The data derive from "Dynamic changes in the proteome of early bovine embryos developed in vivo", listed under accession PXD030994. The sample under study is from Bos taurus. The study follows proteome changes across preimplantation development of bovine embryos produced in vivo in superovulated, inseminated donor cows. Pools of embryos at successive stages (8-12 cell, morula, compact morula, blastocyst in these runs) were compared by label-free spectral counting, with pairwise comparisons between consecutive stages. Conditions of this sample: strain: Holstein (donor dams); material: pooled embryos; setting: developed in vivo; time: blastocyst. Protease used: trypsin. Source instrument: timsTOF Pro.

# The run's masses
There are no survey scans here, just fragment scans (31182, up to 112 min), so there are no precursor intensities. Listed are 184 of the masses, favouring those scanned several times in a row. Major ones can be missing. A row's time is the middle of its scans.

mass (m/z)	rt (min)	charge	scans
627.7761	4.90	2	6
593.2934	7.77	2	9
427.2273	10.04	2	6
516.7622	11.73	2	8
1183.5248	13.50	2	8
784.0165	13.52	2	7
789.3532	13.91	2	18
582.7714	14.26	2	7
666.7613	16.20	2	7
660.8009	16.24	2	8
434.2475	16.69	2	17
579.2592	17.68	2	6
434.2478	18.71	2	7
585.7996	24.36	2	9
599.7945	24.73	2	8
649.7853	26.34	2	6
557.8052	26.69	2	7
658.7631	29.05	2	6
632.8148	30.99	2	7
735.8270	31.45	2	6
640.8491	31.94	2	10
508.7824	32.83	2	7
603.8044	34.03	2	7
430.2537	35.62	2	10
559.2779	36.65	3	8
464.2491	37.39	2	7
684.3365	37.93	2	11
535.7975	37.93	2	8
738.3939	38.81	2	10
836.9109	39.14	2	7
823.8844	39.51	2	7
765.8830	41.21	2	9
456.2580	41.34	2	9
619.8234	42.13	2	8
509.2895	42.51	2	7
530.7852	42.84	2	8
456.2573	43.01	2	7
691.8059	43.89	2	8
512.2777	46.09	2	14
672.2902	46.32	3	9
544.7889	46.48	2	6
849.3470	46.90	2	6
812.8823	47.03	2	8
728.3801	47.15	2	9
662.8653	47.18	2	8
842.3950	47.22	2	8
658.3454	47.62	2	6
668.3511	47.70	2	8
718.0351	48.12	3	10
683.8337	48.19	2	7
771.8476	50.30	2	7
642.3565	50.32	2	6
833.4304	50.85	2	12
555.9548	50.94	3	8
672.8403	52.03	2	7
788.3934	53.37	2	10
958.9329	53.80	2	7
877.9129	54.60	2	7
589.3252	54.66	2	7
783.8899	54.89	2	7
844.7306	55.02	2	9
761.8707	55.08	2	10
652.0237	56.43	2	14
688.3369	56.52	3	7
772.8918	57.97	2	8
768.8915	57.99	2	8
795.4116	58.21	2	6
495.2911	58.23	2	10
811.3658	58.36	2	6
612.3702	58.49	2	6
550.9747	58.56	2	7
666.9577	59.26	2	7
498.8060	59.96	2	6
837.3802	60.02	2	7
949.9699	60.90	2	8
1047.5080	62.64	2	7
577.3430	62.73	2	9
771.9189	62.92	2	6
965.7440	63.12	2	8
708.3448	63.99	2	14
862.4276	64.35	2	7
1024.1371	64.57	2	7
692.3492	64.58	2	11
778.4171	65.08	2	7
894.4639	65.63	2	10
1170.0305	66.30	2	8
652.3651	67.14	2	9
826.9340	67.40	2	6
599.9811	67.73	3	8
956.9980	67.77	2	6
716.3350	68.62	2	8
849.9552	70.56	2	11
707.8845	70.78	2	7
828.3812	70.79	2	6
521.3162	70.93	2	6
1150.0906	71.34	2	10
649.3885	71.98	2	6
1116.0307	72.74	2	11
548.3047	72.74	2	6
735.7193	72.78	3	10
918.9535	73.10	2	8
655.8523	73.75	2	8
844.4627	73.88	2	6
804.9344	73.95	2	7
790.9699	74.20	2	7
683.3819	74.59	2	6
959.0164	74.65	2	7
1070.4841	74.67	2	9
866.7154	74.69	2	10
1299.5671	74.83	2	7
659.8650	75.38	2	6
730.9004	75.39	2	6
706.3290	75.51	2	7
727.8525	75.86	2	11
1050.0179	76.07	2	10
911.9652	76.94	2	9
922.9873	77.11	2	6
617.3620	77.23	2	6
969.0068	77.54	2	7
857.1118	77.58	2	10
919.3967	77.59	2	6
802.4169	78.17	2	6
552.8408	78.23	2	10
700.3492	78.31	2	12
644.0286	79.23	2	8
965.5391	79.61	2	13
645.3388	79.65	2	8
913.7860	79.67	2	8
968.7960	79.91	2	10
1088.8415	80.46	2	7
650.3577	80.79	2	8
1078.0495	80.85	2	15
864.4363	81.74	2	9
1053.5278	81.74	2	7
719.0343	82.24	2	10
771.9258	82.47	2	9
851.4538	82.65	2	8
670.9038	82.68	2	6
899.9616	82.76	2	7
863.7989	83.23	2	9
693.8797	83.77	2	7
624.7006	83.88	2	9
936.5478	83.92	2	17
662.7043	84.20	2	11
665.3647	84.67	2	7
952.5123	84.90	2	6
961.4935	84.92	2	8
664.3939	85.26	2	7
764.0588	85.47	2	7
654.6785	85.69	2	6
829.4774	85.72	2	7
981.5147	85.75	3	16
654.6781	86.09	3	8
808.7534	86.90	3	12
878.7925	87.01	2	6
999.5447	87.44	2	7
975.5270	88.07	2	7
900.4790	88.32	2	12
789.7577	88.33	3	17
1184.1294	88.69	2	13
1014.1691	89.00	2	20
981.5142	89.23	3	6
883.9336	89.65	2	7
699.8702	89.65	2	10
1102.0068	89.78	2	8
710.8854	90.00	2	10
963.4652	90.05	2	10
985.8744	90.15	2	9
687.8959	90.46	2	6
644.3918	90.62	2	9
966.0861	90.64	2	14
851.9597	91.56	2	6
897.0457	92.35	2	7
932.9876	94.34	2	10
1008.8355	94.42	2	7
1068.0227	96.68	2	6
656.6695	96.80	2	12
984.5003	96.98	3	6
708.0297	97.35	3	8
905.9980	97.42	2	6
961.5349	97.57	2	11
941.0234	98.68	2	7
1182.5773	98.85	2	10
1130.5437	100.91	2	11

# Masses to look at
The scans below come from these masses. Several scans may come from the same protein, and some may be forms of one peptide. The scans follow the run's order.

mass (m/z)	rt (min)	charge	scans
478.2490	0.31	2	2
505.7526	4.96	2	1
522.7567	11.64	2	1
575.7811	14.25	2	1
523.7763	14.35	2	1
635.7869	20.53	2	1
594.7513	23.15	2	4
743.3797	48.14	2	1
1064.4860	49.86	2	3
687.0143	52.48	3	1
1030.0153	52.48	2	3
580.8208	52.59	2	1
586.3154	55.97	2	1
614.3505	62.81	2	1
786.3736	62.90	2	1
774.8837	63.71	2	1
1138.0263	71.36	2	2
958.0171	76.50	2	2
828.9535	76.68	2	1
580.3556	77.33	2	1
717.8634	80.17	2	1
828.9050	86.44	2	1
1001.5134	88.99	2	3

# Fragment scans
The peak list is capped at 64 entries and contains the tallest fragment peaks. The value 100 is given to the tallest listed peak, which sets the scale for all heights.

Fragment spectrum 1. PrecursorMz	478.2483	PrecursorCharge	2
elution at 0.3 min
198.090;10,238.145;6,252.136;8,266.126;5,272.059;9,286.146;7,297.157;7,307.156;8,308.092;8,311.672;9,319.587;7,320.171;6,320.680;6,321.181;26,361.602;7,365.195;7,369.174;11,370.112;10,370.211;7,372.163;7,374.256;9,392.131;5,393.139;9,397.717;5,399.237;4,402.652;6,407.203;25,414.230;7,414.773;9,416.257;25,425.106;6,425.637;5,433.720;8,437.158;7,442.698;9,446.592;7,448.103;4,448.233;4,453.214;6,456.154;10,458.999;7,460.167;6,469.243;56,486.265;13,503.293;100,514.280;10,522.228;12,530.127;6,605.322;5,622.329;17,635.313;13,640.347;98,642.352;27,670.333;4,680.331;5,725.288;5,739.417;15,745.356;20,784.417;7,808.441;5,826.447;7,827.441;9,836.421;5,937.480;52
Peak identities: y3 +IQR = 416.257 | y4 +S = 503.293 | y5 +H = 640.347 | y5++ = 320.680 | y6 +V = 739.417 | y6++ = 370.211 | y7 +S = 826.447 | b4 = 453.214 | y2-NH3 = 286.146 | y3-NH3 = 399.237 | y4-NH3 = 486.265 | y5-H2O = 622.329 | y5-H2O++ = 311.672 | y7-H2O = 808.441 | b5-H2O = 522.228 | b6-H2O = 635.313 | precursor-H2O++ = 469.243
Best candidate: ESVHSIQR 99%

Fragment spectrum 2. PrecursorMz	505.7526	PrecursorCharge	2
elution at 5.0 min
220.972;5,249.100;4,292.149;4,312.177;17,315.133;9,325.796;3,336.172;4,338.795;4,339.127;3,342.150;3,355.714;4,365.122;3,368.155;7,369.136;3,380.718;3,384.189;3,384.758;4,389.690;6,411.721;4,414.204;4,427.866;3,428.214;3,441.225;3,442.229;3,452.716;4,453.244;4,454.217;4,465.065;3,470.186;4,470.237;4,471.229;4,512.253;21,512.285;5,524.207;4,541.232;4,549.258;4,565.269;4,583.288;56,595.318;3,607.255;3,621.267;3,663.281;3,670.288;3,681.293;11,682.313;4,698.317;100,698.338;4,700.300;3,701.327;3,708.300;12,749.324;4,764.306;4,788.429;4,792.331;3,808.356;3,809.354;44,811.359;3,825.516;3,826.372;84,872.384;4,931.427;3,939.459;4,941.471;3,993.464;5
Peak identities: y2 +HR = 312.177 | y3 +E = 441.225 | y4 +A = 512.253 | y5 +A = 583.288 | y5++ = 292.149 | y6 +D = 698.317 | y7 +Q = 826.372 | y8 +L = 939.459 | y8++ = 470.237 | b4 = 428.214 | y6-NH3 = 681.293 | y7-H2O = 808.356 | y7-NH3 = 809.354 | b7-NH3 = 682.313
Best candidate: ALQDAAEHR 99%

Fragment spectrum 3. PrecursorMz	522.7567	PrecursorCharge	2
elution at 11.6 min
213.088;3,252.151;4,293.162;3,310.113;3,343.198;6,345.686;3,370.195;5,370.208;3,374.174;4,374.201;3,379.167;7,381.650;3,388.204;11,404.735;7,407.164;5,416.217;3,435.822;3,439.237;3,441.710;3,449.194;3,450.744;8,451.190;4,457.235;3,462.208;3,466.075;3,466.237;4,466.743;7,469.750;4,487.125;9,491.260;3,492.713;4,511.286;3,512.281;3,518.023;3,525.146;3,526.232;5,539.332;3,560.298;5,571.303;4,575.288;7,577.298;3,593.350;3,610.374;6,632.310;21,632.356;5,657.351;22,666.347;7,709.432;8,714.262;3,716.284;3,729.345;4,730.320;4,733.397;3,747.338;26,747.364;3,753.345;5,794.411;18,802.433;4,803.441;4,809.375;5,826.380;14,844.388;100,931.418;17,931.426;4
Peak identities: y5 = 575.288 | y6 +G = 632.310 | y7 +D = 747.338 | y7++ = 374.174 | y8 +P = 844.388 | y9 +S = 931.426 | y7-NH3 = 730.320 | y8-H2O = 826.380 | int(DGH) = 310.113 | int(PDGH) = 407.164
Best candidate: LSPDGHFGSK 99%

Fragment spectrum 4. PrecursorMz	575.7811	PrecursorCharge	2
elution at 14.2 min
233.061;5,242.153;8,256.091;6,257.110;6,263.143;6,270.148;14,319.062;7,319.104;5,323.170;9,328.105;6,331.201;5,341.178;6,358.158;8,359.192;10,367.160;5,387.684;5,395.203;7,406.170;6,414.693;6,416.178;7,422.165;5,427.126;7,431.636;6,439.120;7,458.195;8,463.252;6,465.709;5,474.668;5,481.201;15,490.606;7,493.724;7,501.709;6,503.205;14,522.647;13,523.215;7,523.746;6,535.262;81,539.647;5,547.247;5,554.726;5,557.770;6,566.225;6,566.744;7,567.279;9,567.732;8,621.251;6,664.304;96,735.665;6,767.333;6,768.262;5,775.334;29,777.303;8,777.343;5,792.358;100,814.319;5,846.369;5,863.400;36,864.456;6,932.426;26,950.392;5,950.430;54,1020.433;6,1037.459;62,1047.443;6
Peak identities: y4 = 535.262 | y5 +E = 664.304 | y6 +Q = 792.358 | y7 +A = 863.400 | y8 +S = 950.430 | y9 +S = 1037.459 | b4 = 359.192 | y6-NH3 = 775.334 | y6-H2O++ = 387.684 | y7-NH3 = 846.369 | y8-H2O = 932.426 | y9-NH3 = 1020.433 | b4-H2O = 341.178 | int(SAQE) = 416.178
Best candidate: LSSAQESIC(cam)R 99%

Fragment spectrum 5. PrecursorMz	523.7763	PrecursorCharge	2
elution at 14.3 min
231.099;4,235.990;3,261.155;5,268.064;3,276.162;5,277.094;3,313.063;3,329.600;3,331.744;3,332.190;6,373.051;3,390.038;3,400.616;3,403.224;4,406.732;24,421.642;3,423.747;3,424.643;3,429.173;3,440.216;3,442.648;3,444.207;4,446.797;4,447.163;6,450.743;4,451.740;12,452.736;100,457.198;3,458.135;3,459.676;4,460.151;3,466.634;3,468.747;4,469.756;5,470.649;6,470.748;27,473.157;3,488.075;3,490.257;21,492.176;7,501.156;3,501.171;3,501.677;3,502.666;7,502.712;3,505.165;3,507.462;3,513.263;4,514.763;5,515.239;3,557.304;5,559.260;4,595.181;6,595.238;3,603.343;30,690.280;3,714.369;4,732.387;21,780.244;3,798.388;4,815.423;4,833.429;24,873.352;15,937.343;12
Peak identities: y2 +NK = 261.155 | y3 +A = 332.190 | y4 +A = 403.224 | y5 +S = 490.257 | y6 +I = 603.343 | y7 +E = 732.387 | y8 +T = 833.429 | b5 = 444.207 | y7-H2O = 714.369 | y8-H2O = 815.423 | precursor-H2O++ = 514.763
Best candidate: GGVTEISAANK 99%

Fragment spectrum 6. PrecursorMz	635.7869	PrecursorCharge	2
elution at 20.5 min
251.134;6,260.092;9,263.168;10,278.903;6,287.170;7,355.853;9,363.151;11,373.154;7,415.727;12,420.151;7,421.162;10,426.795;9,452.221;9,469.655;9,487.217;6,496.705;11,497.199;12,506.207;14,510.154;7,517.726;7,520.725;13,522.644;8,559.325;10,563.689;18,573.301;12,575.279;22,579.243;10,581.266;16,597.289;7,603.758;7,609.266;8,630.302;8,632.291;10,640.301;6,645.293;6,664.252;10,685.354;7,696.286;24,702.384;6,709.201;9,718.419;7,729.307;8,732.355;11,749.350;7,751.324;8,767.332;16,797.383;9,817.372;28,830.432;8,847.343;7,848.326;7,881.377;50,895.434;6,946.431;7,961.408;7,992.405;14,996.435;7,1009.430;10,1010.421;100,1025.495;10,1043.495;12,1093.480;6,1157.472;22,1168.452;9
Peak identities: y5 = 581.266 | y6 +D = 696.286 | y7 +A = 767.332 | y8 +N = 881.377 | y9 +E = 1010.421 | y10 +F = 1157.472 | y10++ = 579.243 | b5 = 575.279 | y6-CH4SO = 632.291 | y8-CH4SO = 817.372 | y9-H2O = 992.405 | y9-H2O++ = 496.705 | y9-NH3++ = 497.199 | y10-CH4SO = 1093.480 | b4-NH3 = 487.217
Best candidate: IFENADSTAM(ox)R 99%

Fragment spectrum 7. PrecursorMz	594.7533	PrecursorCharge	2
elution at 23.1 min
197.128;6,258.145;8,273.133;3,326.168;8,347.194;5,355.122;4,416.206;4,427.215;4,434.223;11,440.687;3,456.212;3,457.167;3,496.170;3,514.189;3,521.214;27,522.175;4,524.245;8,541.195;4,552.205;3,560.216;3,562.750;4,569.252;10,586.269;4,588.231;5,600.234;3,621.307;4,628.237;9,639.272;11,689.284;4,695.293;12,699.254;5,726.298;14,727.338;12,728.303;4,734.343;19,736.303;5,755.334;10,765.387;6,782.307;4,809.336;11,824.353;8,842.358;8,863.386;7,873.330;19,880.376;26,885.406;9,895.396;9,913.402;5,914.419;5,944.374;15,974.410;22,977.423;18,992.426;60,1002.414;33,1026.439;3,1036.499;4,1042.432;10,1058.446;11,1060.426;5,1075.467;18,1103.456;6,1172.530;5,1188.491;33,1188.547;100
Peak identities: y4 = 524.245 | y5 +D = 639.272 | y6 +S = 726.298 | y7 +M(ox) = 873.330 | y8 +A = 944.374 | y9++ +P = 521.214 | b7 = 736.303 | y7-CH4SO = 809.336 | y8-CH4SO = 880.376 | y9-CH4SO = 977.423 | precursor-CH4SO++ = 562.750 | precursor = 1188.491
Best candidate: FPAM(ox)SDAYDR 90%

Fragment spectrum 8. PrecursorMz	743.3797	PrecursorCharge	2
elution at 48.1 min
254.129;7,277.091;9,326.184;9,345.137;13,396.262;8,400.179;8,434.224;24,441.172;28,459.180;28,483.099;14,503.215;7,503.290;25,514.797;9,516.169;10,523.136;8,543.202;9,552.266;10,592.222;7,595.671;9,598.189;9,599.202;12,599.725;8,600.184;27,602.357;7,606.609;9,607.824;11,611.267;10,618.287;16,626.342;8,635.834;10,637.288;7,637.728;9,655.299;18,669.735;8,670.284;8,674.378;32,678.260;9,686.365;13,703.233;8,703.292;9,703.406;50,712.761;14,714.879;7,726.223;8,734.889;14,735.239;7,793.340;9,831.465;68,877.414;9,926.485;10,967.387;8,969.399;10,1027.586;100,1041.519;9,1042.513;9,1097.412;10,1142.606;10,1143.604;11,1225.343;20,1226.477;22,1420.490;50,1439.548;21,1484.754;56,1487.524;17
Peak identities: y5 = 503.290 | y6 +V = 602.357 | y7 +T = 703.406 | y8 +Q = 831.465 | y10 +PV = 1027.586 | y11 +D = 1142.606 | y13++ +GA = 635.834 | y14++ +T = 686.365 | y15++ +G = 714.879 | b6 = 459.180 | b8 +PV = 655.299 | b6-H2O = 441.172 | b8-H2O = 637.288 | int(TGAD) = 345.137 | int(PVQTVT) = 626.342 | y11 13C = 1143.604
Best candidate: GGTGADPVQTVTGGLR 99%

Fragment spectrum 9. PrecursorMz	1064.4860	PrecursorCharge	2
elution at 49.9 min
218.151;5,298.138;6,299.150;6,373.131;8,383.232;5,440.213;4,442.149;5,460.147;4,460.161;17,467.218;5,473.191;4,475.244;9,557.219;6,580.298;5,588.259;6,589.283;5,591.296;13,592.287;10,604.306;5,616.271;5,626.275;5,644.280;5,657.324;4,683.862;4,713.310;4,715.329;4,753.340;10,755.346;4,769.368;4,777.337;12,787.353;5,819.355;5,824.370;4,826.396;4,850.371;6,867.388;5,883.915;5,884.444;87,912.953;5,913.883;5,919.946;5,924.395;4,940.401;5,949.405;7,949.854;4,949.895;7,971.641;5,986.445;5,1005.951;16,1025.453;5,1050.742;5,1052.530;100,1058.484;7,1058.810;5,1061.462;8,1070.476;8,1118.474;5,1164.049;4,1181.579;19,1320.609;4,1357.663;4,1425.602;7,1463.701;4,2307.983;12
Peak identities: y13 = 1061.462 | y14 +G = 1118.474 | y15++ +G = 588.259 | b14 = 1181.579 | y12-H2O = 986.445
Best candidate: (ac)-MAGAPRGRGGGGGGGGAGESGGAER 60%; or something else 40%

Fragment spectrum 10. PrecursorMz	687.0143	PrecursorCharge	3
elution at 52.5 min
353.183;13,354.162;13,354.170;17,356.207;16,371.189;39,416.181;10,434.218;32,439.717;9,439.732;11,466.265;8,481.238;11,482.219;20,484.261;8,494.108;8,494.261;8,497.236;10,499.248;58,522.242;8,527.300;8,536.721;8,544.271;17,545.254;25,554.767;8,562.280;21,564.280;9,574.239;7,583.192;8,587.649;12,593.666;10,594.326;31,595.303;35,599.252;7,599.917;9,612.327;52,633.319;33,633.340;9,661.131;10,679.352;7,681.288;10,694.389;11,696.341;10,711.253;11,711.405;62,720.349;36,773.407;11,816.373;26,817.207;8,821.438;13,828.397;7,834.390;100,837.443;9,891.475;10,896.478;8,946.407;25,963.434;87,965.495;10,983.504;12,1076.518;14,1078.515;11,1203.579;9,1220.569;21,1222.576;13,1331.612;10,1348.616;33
Peak identities: y4 = 434.218 | y5 +Q = 562.280 | y6 +A = 633.319 | y7 +S = 720.349 | y8 +N = 834.390 | y9 +E = 963.434 | y9++ = 482.219 | y10 +L = 1076.518 | y12 +GS = 1220.569 | y13 +Q = 1348.616 | b3 +QEL = 371.189 | b4 +Q = 499.248 | b5 +I = 612.327 | b6 +V = 711.405 | b8 +QG = 896.478 | b9 +S = 983.504 | y5-H2O = 544.271 | y5-NH3 = 545.254 | y8-H2O = 816.373 | y9-NH3 = 946.407 | y13-NH3 = 1331.612 | b3-H2O = 353.183 | b3-NH3 = 354.162 | b4-H2O = 481.238 | b5-H2O = 594.326 | b5-NH3 = 595.303 | b7-H2O = 821.438 | b9-H2O = 965.495
Best candidate: QELQIVQGSLENSAQSEAK 99%

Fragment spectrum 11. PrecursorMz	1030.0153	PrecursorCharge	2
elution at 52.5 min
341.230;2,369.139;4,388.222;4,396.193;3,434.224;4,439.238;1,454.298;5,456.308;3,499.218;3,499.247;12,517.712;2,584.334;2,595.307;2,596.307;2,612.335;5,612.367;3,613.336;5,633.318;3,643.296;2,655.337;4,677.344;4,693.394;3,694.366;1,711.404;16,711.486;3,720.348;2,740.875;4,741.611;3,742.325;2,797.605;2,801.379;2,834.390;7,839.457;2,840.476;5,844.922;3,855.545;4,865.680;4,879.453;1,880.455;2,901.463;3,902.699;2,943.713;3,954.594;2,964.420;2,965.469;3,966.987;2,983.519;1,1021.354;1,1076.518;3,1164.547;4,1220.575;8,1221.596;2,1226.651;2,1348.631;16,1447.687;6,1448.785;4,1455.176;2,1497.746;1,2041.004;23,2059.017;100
Same neutral mass as scan 10, in a different charge state and at about the same time. The peaks in common include that scan's b9, y4, y6, y7, y8, y10, y12 and y13.
Peak identities: y4 = 434.224 | y6 +AQ = 633.318 | y7 +S = 720.348 | y8 +N = 834.390 | y10 +LE = 1076.518 | y12 +GS = 1220.575 | y13 +Q = 1348.631 | y14 +V = 1447.687 | y16++ +QI = 844.922 | y17++ +L = 901.463 | b4 = 499.247 | b5 +I = 612.335 | b6 +V = 711.404 | b7 +Q = 839.457 | b9 +GS = 983.519 | b14 = 1497.746 | b5-NH3 = 595.307 | b6-H2O = 693.394 | b6-NH3 = 694.366 | b8-NH3 = 879.453 | a5 = 584.334 | precursor = 2059.017 | int(LQIV) = 454.298
Best candidate: QELQIVQGSLENSAQSEAK 99%

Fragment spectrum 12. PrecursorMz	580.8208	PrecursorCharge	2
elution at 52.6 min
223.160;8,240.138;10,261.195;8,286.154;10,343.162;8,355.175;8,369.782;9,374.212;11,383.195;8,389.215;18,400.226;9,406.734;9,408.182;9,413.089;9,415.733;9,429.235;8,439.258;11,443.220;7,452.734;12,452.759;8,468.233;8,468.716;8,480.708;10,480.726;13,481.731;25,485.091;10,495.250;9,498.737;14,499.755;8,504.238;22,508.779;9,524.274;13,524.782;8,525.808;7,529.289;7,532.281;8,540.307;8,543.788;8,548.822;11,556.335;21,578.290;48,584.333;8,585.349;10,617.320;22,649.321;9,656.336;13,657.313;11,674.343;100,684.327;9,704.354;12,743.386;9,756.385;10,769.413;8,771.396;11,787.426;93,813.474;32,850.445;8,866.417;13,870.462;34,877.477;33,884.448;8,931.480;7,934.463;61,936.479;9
Peak identities: y4 = 389.215 | y5 +D = 504.238 | y6 +L = 617.320 | y7 +G = 674.343 | y8 +L = 787.426 | y9 +M(ox) = 934.463 | y10++ +L = 524.274 | b3 +LLM(ox) = 374.212 | y7-H2O = 656.336 | y7-NH3 = 657.313 | y8-H2O = 769.413 | y9-CH4SO = 870.462 | precursor-CH4SO++ = 548.822 | int(LDN) = 343.162
Best candidate: LLM(ox)LGLDNAGK 99%

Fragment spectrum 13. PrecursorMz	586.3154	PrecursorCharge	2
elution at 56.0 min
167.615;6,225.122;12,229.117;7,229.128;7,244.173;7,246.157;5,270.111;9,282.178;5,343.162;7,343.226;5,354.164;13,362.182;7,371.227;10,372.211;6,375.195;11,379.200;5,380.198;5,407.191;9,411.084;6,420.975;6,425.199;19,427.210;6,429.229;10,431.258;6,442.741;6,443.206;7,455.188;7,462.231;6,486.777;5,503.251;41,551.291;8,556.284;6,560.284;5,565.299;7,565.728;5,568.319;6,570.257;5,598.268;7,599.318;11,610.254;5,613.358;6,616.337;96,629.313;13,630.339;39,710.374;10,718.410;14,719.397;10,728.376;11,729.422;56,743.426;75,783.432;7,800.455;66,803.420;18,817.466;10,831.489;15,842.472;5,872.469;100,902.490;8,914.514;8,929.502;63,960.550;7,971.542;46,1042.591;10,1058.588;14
Peak identities: y2 +AR = 246.157 | y3 +E = 375.195 | y4 +Q = 503.251 | y5 +L = 616.337 | y6 +L = 729.422 | y7 +A = 800.455 | y8 +E = 929.502 | y9 +L = 1042.591 | b4 = 443.206 | b5 +L = 556.284 | y2-NH3 = 229.128 | y5-NH3 = 599.318 | y7-NH3 = 783.432 | b2-H2O = 225.122 | b3-H2O = 354.164 | b4-H2O = 425.199
Best candidate: ELEALLQEAR 99%
Probably mixed in: SLVEIADTVPK (2+, m/z 586.33): b4 = 429.229 | y6 = 630.339 | b7 = 728.376 | y7 = 743.426 | y8 = 872.469

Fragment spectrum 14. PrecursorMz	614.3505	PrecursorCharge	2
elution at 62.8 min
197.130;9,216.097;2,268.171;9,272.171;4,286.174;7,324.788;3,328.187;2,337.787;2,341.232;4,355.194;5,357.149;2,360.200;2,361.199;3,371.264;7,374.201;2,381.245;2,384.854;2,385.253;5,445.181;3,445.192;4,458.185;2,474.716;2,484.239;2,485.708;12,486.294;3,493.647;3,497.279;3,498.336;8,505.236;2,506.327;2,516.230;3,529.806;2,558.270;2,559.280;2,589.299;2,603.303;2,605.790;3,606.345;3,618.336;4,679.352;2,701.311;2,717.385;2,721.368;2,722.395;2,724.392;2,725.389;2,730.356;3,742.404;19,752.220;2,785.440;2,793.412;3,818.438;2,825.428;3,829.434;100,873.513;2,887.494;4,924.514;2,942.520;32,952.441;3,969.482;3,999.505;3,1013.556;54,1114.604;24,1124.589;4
Peak identities: y2 +PR = 272.171 | y3 +L = 385.253 | y4 +L = 498.336 | y6 +ED = 742.404 | y7 +S = 829.434 | y8 +I = 942.520 | y9 +A = 1013.556 | y10 +T = 1114.604 | b3 +ITA = 286.174 | b5 +IS = 486.294 | b7 +ED = 730.356 | y6-H2O = 724.392 | y8-H2O = 924.514 | b2-H2O = 197.130 | b4-H2O = 381.245 | b8-H2O = 825.428 | int(ISED) = 445.192
Best candidate: ITAISEDLLPR 99%

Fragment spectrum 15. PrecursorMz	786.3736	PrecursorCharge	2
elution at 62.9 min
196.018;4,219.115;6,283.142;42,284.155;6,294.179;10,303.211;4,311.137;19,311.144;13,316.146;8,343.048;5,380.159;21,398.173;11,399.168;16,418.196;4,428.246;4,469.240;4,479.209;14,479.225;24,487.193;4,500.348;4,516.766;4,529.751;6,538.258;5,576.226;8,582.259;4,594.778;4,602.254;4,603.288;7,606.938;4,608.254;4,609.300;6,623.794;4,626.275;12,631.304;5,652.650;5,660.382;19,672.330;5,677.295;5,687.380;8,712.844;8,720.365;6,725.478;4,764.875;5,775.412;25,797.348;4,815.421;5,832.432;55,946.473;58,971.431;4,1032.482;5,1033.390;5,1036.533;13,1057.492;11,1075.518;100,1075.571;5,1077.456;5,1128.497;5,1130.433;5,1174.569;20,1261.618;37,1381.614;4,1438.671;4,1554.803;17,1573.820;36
Peak identities: y4 = 500.348 | y5 +C(cam) = 660.382 | y6 +D = 775.412 | y7 +G = 832.432 | y8 +N = 946.473 | y9 +E = 1075.518 | y9++ = 538.258 | y10 +V = 1174.569 | y11 +S = 1261.618 | y11++ = 631.304 | y12++ +Y = 712.844 | b2 +FY = 311.137 | b3 +S = 398.173 | b5 +VE = 626.275 | b7 +NG = 797.348 | y7-NH3 = 815.421 | y9-H2O = 1057.492 | y9-NH3++ = 529.751 | b3-H2O = 380.159 | b4-H2O = 479.225 | a2 = 283.142 | int(SVE) = 316.146 | int(YSVE) = 479.209
Best candidate: FYSVENGDC(cam)LLVR 99%

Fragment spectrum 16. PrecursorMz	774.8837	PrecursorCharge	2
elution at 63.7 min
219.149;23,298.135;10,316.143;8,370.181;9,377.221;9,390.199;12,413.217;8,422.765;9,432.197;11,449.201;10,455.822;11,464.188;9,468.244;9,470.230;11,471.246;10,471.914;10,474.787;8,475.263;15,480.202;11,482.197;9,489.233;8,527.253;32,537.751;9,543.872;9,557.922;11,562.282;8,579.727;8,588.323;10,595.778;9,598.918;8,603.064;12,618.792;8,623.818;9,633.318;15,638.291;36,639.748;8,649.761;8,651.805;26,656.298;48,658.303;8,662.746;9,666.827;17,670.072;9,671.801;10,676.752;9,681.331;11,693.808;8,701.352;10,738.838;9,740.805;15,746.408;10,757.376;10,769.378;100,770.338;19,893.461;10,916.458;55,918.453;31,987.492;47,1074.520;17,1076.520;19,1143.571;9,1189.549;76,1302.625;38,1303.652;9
Peak identities: y3 +HEK = 413.217 | y4 +G = 470.230 | y5 +G = 527.253 | y6 +E = 656.298 | y7 +L = 769.378 | y8 +F = 916.458 | y9 +A = 987.492 | y10 +S = 1074.520 | y11 +D = 1189.549 | y12 +L = 1302.625 | y13++ +V = 701.352 | b4 = 475.263 | b5 +S = 562.282 | b6 +A = 633.318 | b8 +FL = 893.461 | y6-H2O = 638.291 | a2 = 219.149 | int(FLE) = 390.199
Best candidate: FVLDSAFLEGGHEK 99%

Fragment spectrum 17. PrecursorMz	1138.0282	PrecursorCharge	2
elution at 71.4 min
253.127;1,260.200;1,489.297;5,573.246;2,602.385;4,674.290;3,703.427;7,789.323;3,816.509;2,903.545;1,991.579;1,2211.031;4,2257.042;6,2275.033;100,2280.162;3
Peak identities: y2 +IK = 260.200 | y4 +TQ = 489.297 | y5 +L = 602.385 | y6 +T = 703.427 | y7 +I = 816.509 | y8 +S = 903.545 | b5 = 573.246 | b6 +T = 674.290 | b7 +D = 789.323 | precursor = 2275.033
Best candidate: SQIEDTDSM(ox)DFSSITLTQIK 90%

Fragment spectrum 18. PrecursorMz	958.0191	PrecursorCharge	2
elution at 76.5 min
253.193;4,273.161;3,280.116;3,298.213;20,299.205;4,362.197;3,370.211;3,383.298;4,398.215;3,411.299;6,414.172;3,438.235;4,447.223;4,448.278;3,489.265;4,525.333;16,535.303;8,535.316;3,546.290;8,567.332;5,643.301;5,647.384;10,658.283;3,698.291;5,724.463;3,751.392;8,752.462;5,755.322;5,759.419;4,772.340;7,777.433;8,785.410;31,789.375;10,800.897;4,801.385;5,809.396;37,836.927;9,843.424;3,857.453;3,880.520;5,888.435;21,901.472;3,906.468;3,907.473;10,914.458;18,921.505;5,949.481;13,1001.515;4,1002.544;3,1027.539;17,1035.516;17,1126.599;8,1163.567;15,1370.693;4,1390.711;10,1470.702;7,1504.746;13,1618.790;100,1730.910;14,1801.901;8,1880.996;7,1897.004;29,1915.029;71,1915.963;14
Peak identities: y4 = 448.278 | y5 +S = 535.303 | y7 +EL = 777.433 | y8 +E = 906.468 | y9 +E = 1035.516 | y10 +Q = 1163.567 | y13 +GGL = 1390.711 | y14 +N = 1504.746 | y16 +LL = 1730.910 | y17++ +A = 901.472 | b3 +LAL = 298.213 | b4 +L = 411.299 | b5 +N = 525.333 | b8 +GGL = 752.462 | b9 +Q = 880.520 | y7-H2O = 759.419 | y15-NH3++ = 800.897 | y16-NH3++ = 857.453 | a4 = 383.298 | a8 = 724.463 | precursor = 1915.029
Best candidate: LALLNGGLQEEELSTSLK 99%
Probably mixed in: IEFGVNEVIEPSDTLPR (2+, m/z 957.99): b4 = 447.223 | b5 = 546.290 | y7 = 785.410 | b7 = 789.375 | y8 = 914.458 | y9 = 1027.539 | y10 = 1126.599

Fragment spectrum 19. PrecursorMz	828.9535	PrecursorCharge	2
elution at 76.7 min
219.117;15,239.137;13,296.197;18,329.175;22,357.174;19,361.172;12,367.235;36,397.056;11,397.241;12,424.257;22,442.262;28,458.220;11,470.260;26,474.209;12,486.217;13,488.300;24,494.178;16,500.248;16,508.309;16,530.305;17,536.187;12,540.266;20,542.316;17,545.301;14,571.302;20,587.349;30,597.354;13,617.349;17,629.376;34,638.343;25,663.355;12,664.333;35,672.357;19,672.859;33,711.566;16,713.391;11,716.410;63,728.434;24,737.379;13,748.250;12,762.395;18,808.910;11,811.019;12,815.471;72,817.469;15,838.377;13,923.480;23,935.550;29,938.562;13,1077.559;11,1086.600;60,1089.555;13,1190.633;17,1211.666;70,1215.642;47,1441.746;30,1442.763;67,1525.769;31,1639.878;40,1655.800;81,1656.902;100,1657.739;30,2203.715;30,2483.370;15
Peak identities: y4 = 488.300 | y5 +E = 617.349 | y6 +V = 716.410 | y9 +EQI = 1086.600 | y10 +E = 1215.642 | y11++ +Q = 672.357 | y12 +V = 1442.763 | b4 = 442.262 | b5 +E = 571.302 | y11-H2O++ = 663.355 | y12-NH3++ = 713.391 | y13-H2O = 1525.769 | b3-H2O = 296.197 | b4-H2O = 424.257 | b8-H2O = 923.480 | precursor = 1656.902 | int(VQE) = 357.174 | int(TVQE) = 458.220 | int(EQIV) = 470.260 | int(VQEE) = 486.217
Best candidate: LTVQEEQIVELVEK 99%

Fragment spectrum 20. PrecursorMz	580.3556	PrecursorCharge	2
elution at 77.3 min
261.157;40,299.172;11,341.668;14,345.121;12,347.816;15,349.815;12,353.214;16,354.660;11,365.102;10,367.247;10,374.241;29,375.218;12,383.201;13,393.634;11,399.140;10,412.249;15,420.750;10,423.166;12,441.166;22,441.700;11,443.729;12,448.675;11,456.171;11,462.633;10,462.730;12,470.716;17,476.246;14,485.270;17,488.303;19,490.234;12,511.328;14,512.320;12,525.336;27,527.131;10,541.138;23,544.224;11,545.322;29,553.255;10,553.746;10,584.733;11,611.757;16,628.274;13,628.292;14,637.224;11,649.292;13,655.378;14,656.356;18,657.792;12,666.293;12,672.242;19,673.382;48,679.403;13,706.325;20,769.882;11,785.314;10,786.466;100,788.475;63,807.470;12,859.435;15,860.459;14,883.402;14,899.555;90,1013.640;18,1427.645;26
Peak identities: y3 +VEK = 375.218 | y4 +L = 488.303 | y5 +G = 545.322 | y6 +Q = 673.382 | y7 +L = 786.466 | y8 +I = 899.555 | b2 +FL = 261.157 | b3 +I = 374.241 | y6-NH3 = 656.356 | b6-NH3 = 655.378 | int(ILQG) = 412.249
Best candidate: FLILQGLVEK 99%

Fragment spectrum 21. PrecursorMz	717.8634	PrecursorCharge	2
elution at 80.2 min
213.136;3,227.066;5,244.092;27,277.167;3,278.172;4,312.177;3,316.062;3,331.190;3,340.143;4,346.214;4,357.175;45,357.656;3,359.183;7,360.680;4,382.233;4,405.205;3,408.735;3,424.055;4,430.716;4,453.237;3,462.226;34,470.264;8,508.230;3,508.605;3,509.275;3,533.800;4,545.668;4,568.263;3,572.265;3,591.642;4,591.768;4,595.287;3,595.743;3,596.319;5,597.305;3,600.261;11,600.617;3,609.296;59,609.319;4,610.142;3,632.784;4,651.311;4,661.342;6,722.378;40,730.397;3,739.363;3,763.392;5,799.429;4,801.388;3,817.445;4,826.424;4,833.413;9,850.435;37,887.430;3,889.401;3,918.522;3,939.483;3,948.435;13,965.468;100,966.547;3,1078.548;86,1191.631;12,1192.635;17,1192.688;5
Peak identities: y3 +ETR = 405.205 | y4 +G = 462.226 | y5 +F = 609.296 | y6 +L = 722.378 | y7 +Q = 850.435 | y8 +D = 965.468 | y9 +I = 1078.548 | y10 +L = 1191.631 | y10++ = 596.319 | b2 +DQ = 244.092 | b3 +L = 357.175 | b4 +I = 470.264 | b7 +DQL = 826.424 | y7-NH3 = 833.413 | y8-NH3 = 948.435 | b2-NH3 = 227.066 | b4-NH3 = 453.237 | b5-NH3 = 568.263 | y10 13C = 1192.635
Best candidate: DQLIDQLFGETR 99%

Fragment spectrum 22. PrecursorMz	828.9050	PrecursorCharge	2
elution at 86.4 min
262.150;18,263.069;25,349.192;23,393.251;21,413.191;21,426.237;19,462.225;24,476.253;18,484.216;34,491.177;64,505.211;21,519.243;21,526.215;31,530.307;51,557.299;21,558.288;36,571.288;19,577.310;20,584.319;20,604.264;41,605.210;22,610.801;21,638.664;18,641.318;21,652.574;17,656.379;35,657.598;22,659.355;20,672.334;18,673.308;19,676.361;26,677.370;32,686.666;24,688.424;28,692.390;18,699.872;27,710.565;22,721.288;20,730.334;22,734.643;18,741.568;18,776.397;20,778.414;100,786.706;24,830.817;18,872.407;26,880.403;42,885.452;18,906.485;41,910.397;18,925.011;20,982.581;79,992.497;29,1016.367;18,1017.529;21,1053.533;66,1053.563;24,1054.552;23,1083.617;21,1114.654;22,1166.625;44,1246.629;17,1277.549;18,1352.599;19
Peak identities: y5 = 530.307 | y6 +F = 677.370 | y7 +T = 778.414 | y8 +Q = 906.485 | y9 +F = 1053.533 | y10 +I = 1166.625 | b2 +DM(ox) = 263.069 | b4 +LD = 491.177 | b5 +I = 604.264
Best candidate: DM(ox)LDIFQTFGQAVR 99%

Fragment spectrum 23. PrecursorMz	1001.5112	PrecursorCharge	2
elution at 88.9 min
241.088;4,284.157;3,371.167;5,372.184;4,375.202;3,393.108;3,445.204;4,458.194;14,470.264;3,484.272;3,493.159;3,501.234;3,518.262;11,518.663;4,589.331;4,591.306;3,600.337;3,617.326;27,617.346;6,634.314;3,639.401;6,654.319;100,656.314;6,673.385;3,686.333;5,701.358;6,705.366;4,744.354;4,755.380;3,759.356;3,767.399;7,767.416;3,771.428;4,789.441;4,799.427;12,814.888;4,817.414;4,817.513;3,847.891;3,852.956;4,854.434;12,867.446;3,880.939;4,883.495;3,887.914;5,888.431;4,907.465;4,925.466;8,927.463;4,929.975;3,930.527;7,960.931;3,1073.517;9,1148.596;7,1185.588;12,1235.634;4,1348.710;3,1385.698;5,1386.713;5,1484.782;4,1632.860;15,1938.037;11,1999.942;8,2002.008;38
Peak identities: y4 = 371.167 | y5 +S = 458.194 | y7 +PV = 654.319 | y8 +I = 767.399 | y9 +S = 854.434 | y10 +A = 925.466 | y12 +LM(ox) = 1185.588 | y14 +SL = 1385.698 | y15 +V = 1484.782 | b4 = 518.262 | b5 +V = 617.326 | b8 +SLL = 930.527 | b10 +M(ox)A = 1148.596 | b11 +S = 1235.634 | b12 +I = 1348.710 | y10-H2O = 907.465 | b4-NH3 = 501.234 | b7-H2O = 799.427 | a5 = 589.331 | int(PVS) = 284.157 | int(QFV) = 375.202 | y14 13C = 1386.713
Best candidate: LEQFVSLLM(ox)ASIPVSGHTG 99%

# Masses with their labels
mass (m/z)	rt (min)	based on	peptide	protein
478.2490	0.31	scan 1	ESVHSIQR	CRAT
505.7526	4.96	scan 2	ALQDAAEHR	MRPS26
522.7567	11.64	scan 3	LSPDGHFGSK	NPLOC4
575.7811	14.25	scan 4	LSSAQESIC(cam)R	HIP1
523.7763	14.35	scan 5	GGVTEISAANK	XPNPEP1
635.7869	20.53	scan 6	IFENADSTAM(ox)R	HIP1
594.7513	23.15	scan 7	FPAM(ox)SDAYDR	PNP
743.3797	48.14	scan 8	GGTGADPVQTVTGGLR	EHD4
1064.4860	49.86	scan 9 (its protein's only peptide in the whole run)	(ac)-MAGAPRGRGGGGGGGGAGESGGAER (uncertain)	ADCY1, if the peptide is right (rests on one peptide)
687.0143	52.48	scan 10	QELQIVQGSLENSAQSEAK	HIP1
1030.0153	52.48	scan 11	QELQIVQGSLENSAQSEAK	HIP1
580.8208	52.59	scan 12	LLM(ox)LGLDNAGK	ARL2
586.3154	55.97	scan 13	ELEALLQEAR	KIF20A
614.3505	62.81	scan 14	ITAISEDLLPR	HIP1
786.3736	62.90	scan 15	FYSVENGDC(cam)LLVR	TBCE
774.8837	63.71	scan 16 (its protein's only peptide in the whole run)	FVLDSAFLEGGHEK	PRORSD1 (rests on one peptide)
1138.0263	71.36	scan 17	SQIEDTDSM(ox)DFSSITLTQIK	HIP1
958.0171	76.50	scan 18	LALLNGGLQEEELSTSLK	KIF20A
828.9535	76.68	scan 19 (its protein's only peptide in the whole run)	LTVQEEQIVELVEK	KIF11 (rests on one peptide)
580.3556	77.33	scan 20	FLILQGLVEK	UTP15
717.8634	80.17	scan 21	DQLIDQLFGETR	HIP1
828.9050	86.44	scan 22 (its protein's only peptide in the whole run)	DM(ox)LDIFQTFGQAVR	SPPL2B (rests on one peptide)
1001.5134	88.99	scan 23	LEQFVSLLM(ox)ASIPVSGHTG	PNP

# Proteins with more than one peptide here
- Scans 4, 6, 10, 11, 14, 17 and 21: 6 peptides of Huntingtin-interacting protein 1 (HIP1, F1MWF0). These scans cover residues 375-386, 548-566, 606-615, 745-755, 761-771 and 959-978 of its 1038 residues.
- Scans 7 and 23: 2 peptides of Purine nucleoside phosphorylase (PNP, P55859). These scans cover residues 159-168 and 271-289 of its 289 residues.
- Scans 13 and 18: 2 peptides of Kinesin-like protein KIF20A (KIF20A, Q29RT6). These scans cover residues 224-241 and 649-658 of its 888 residues.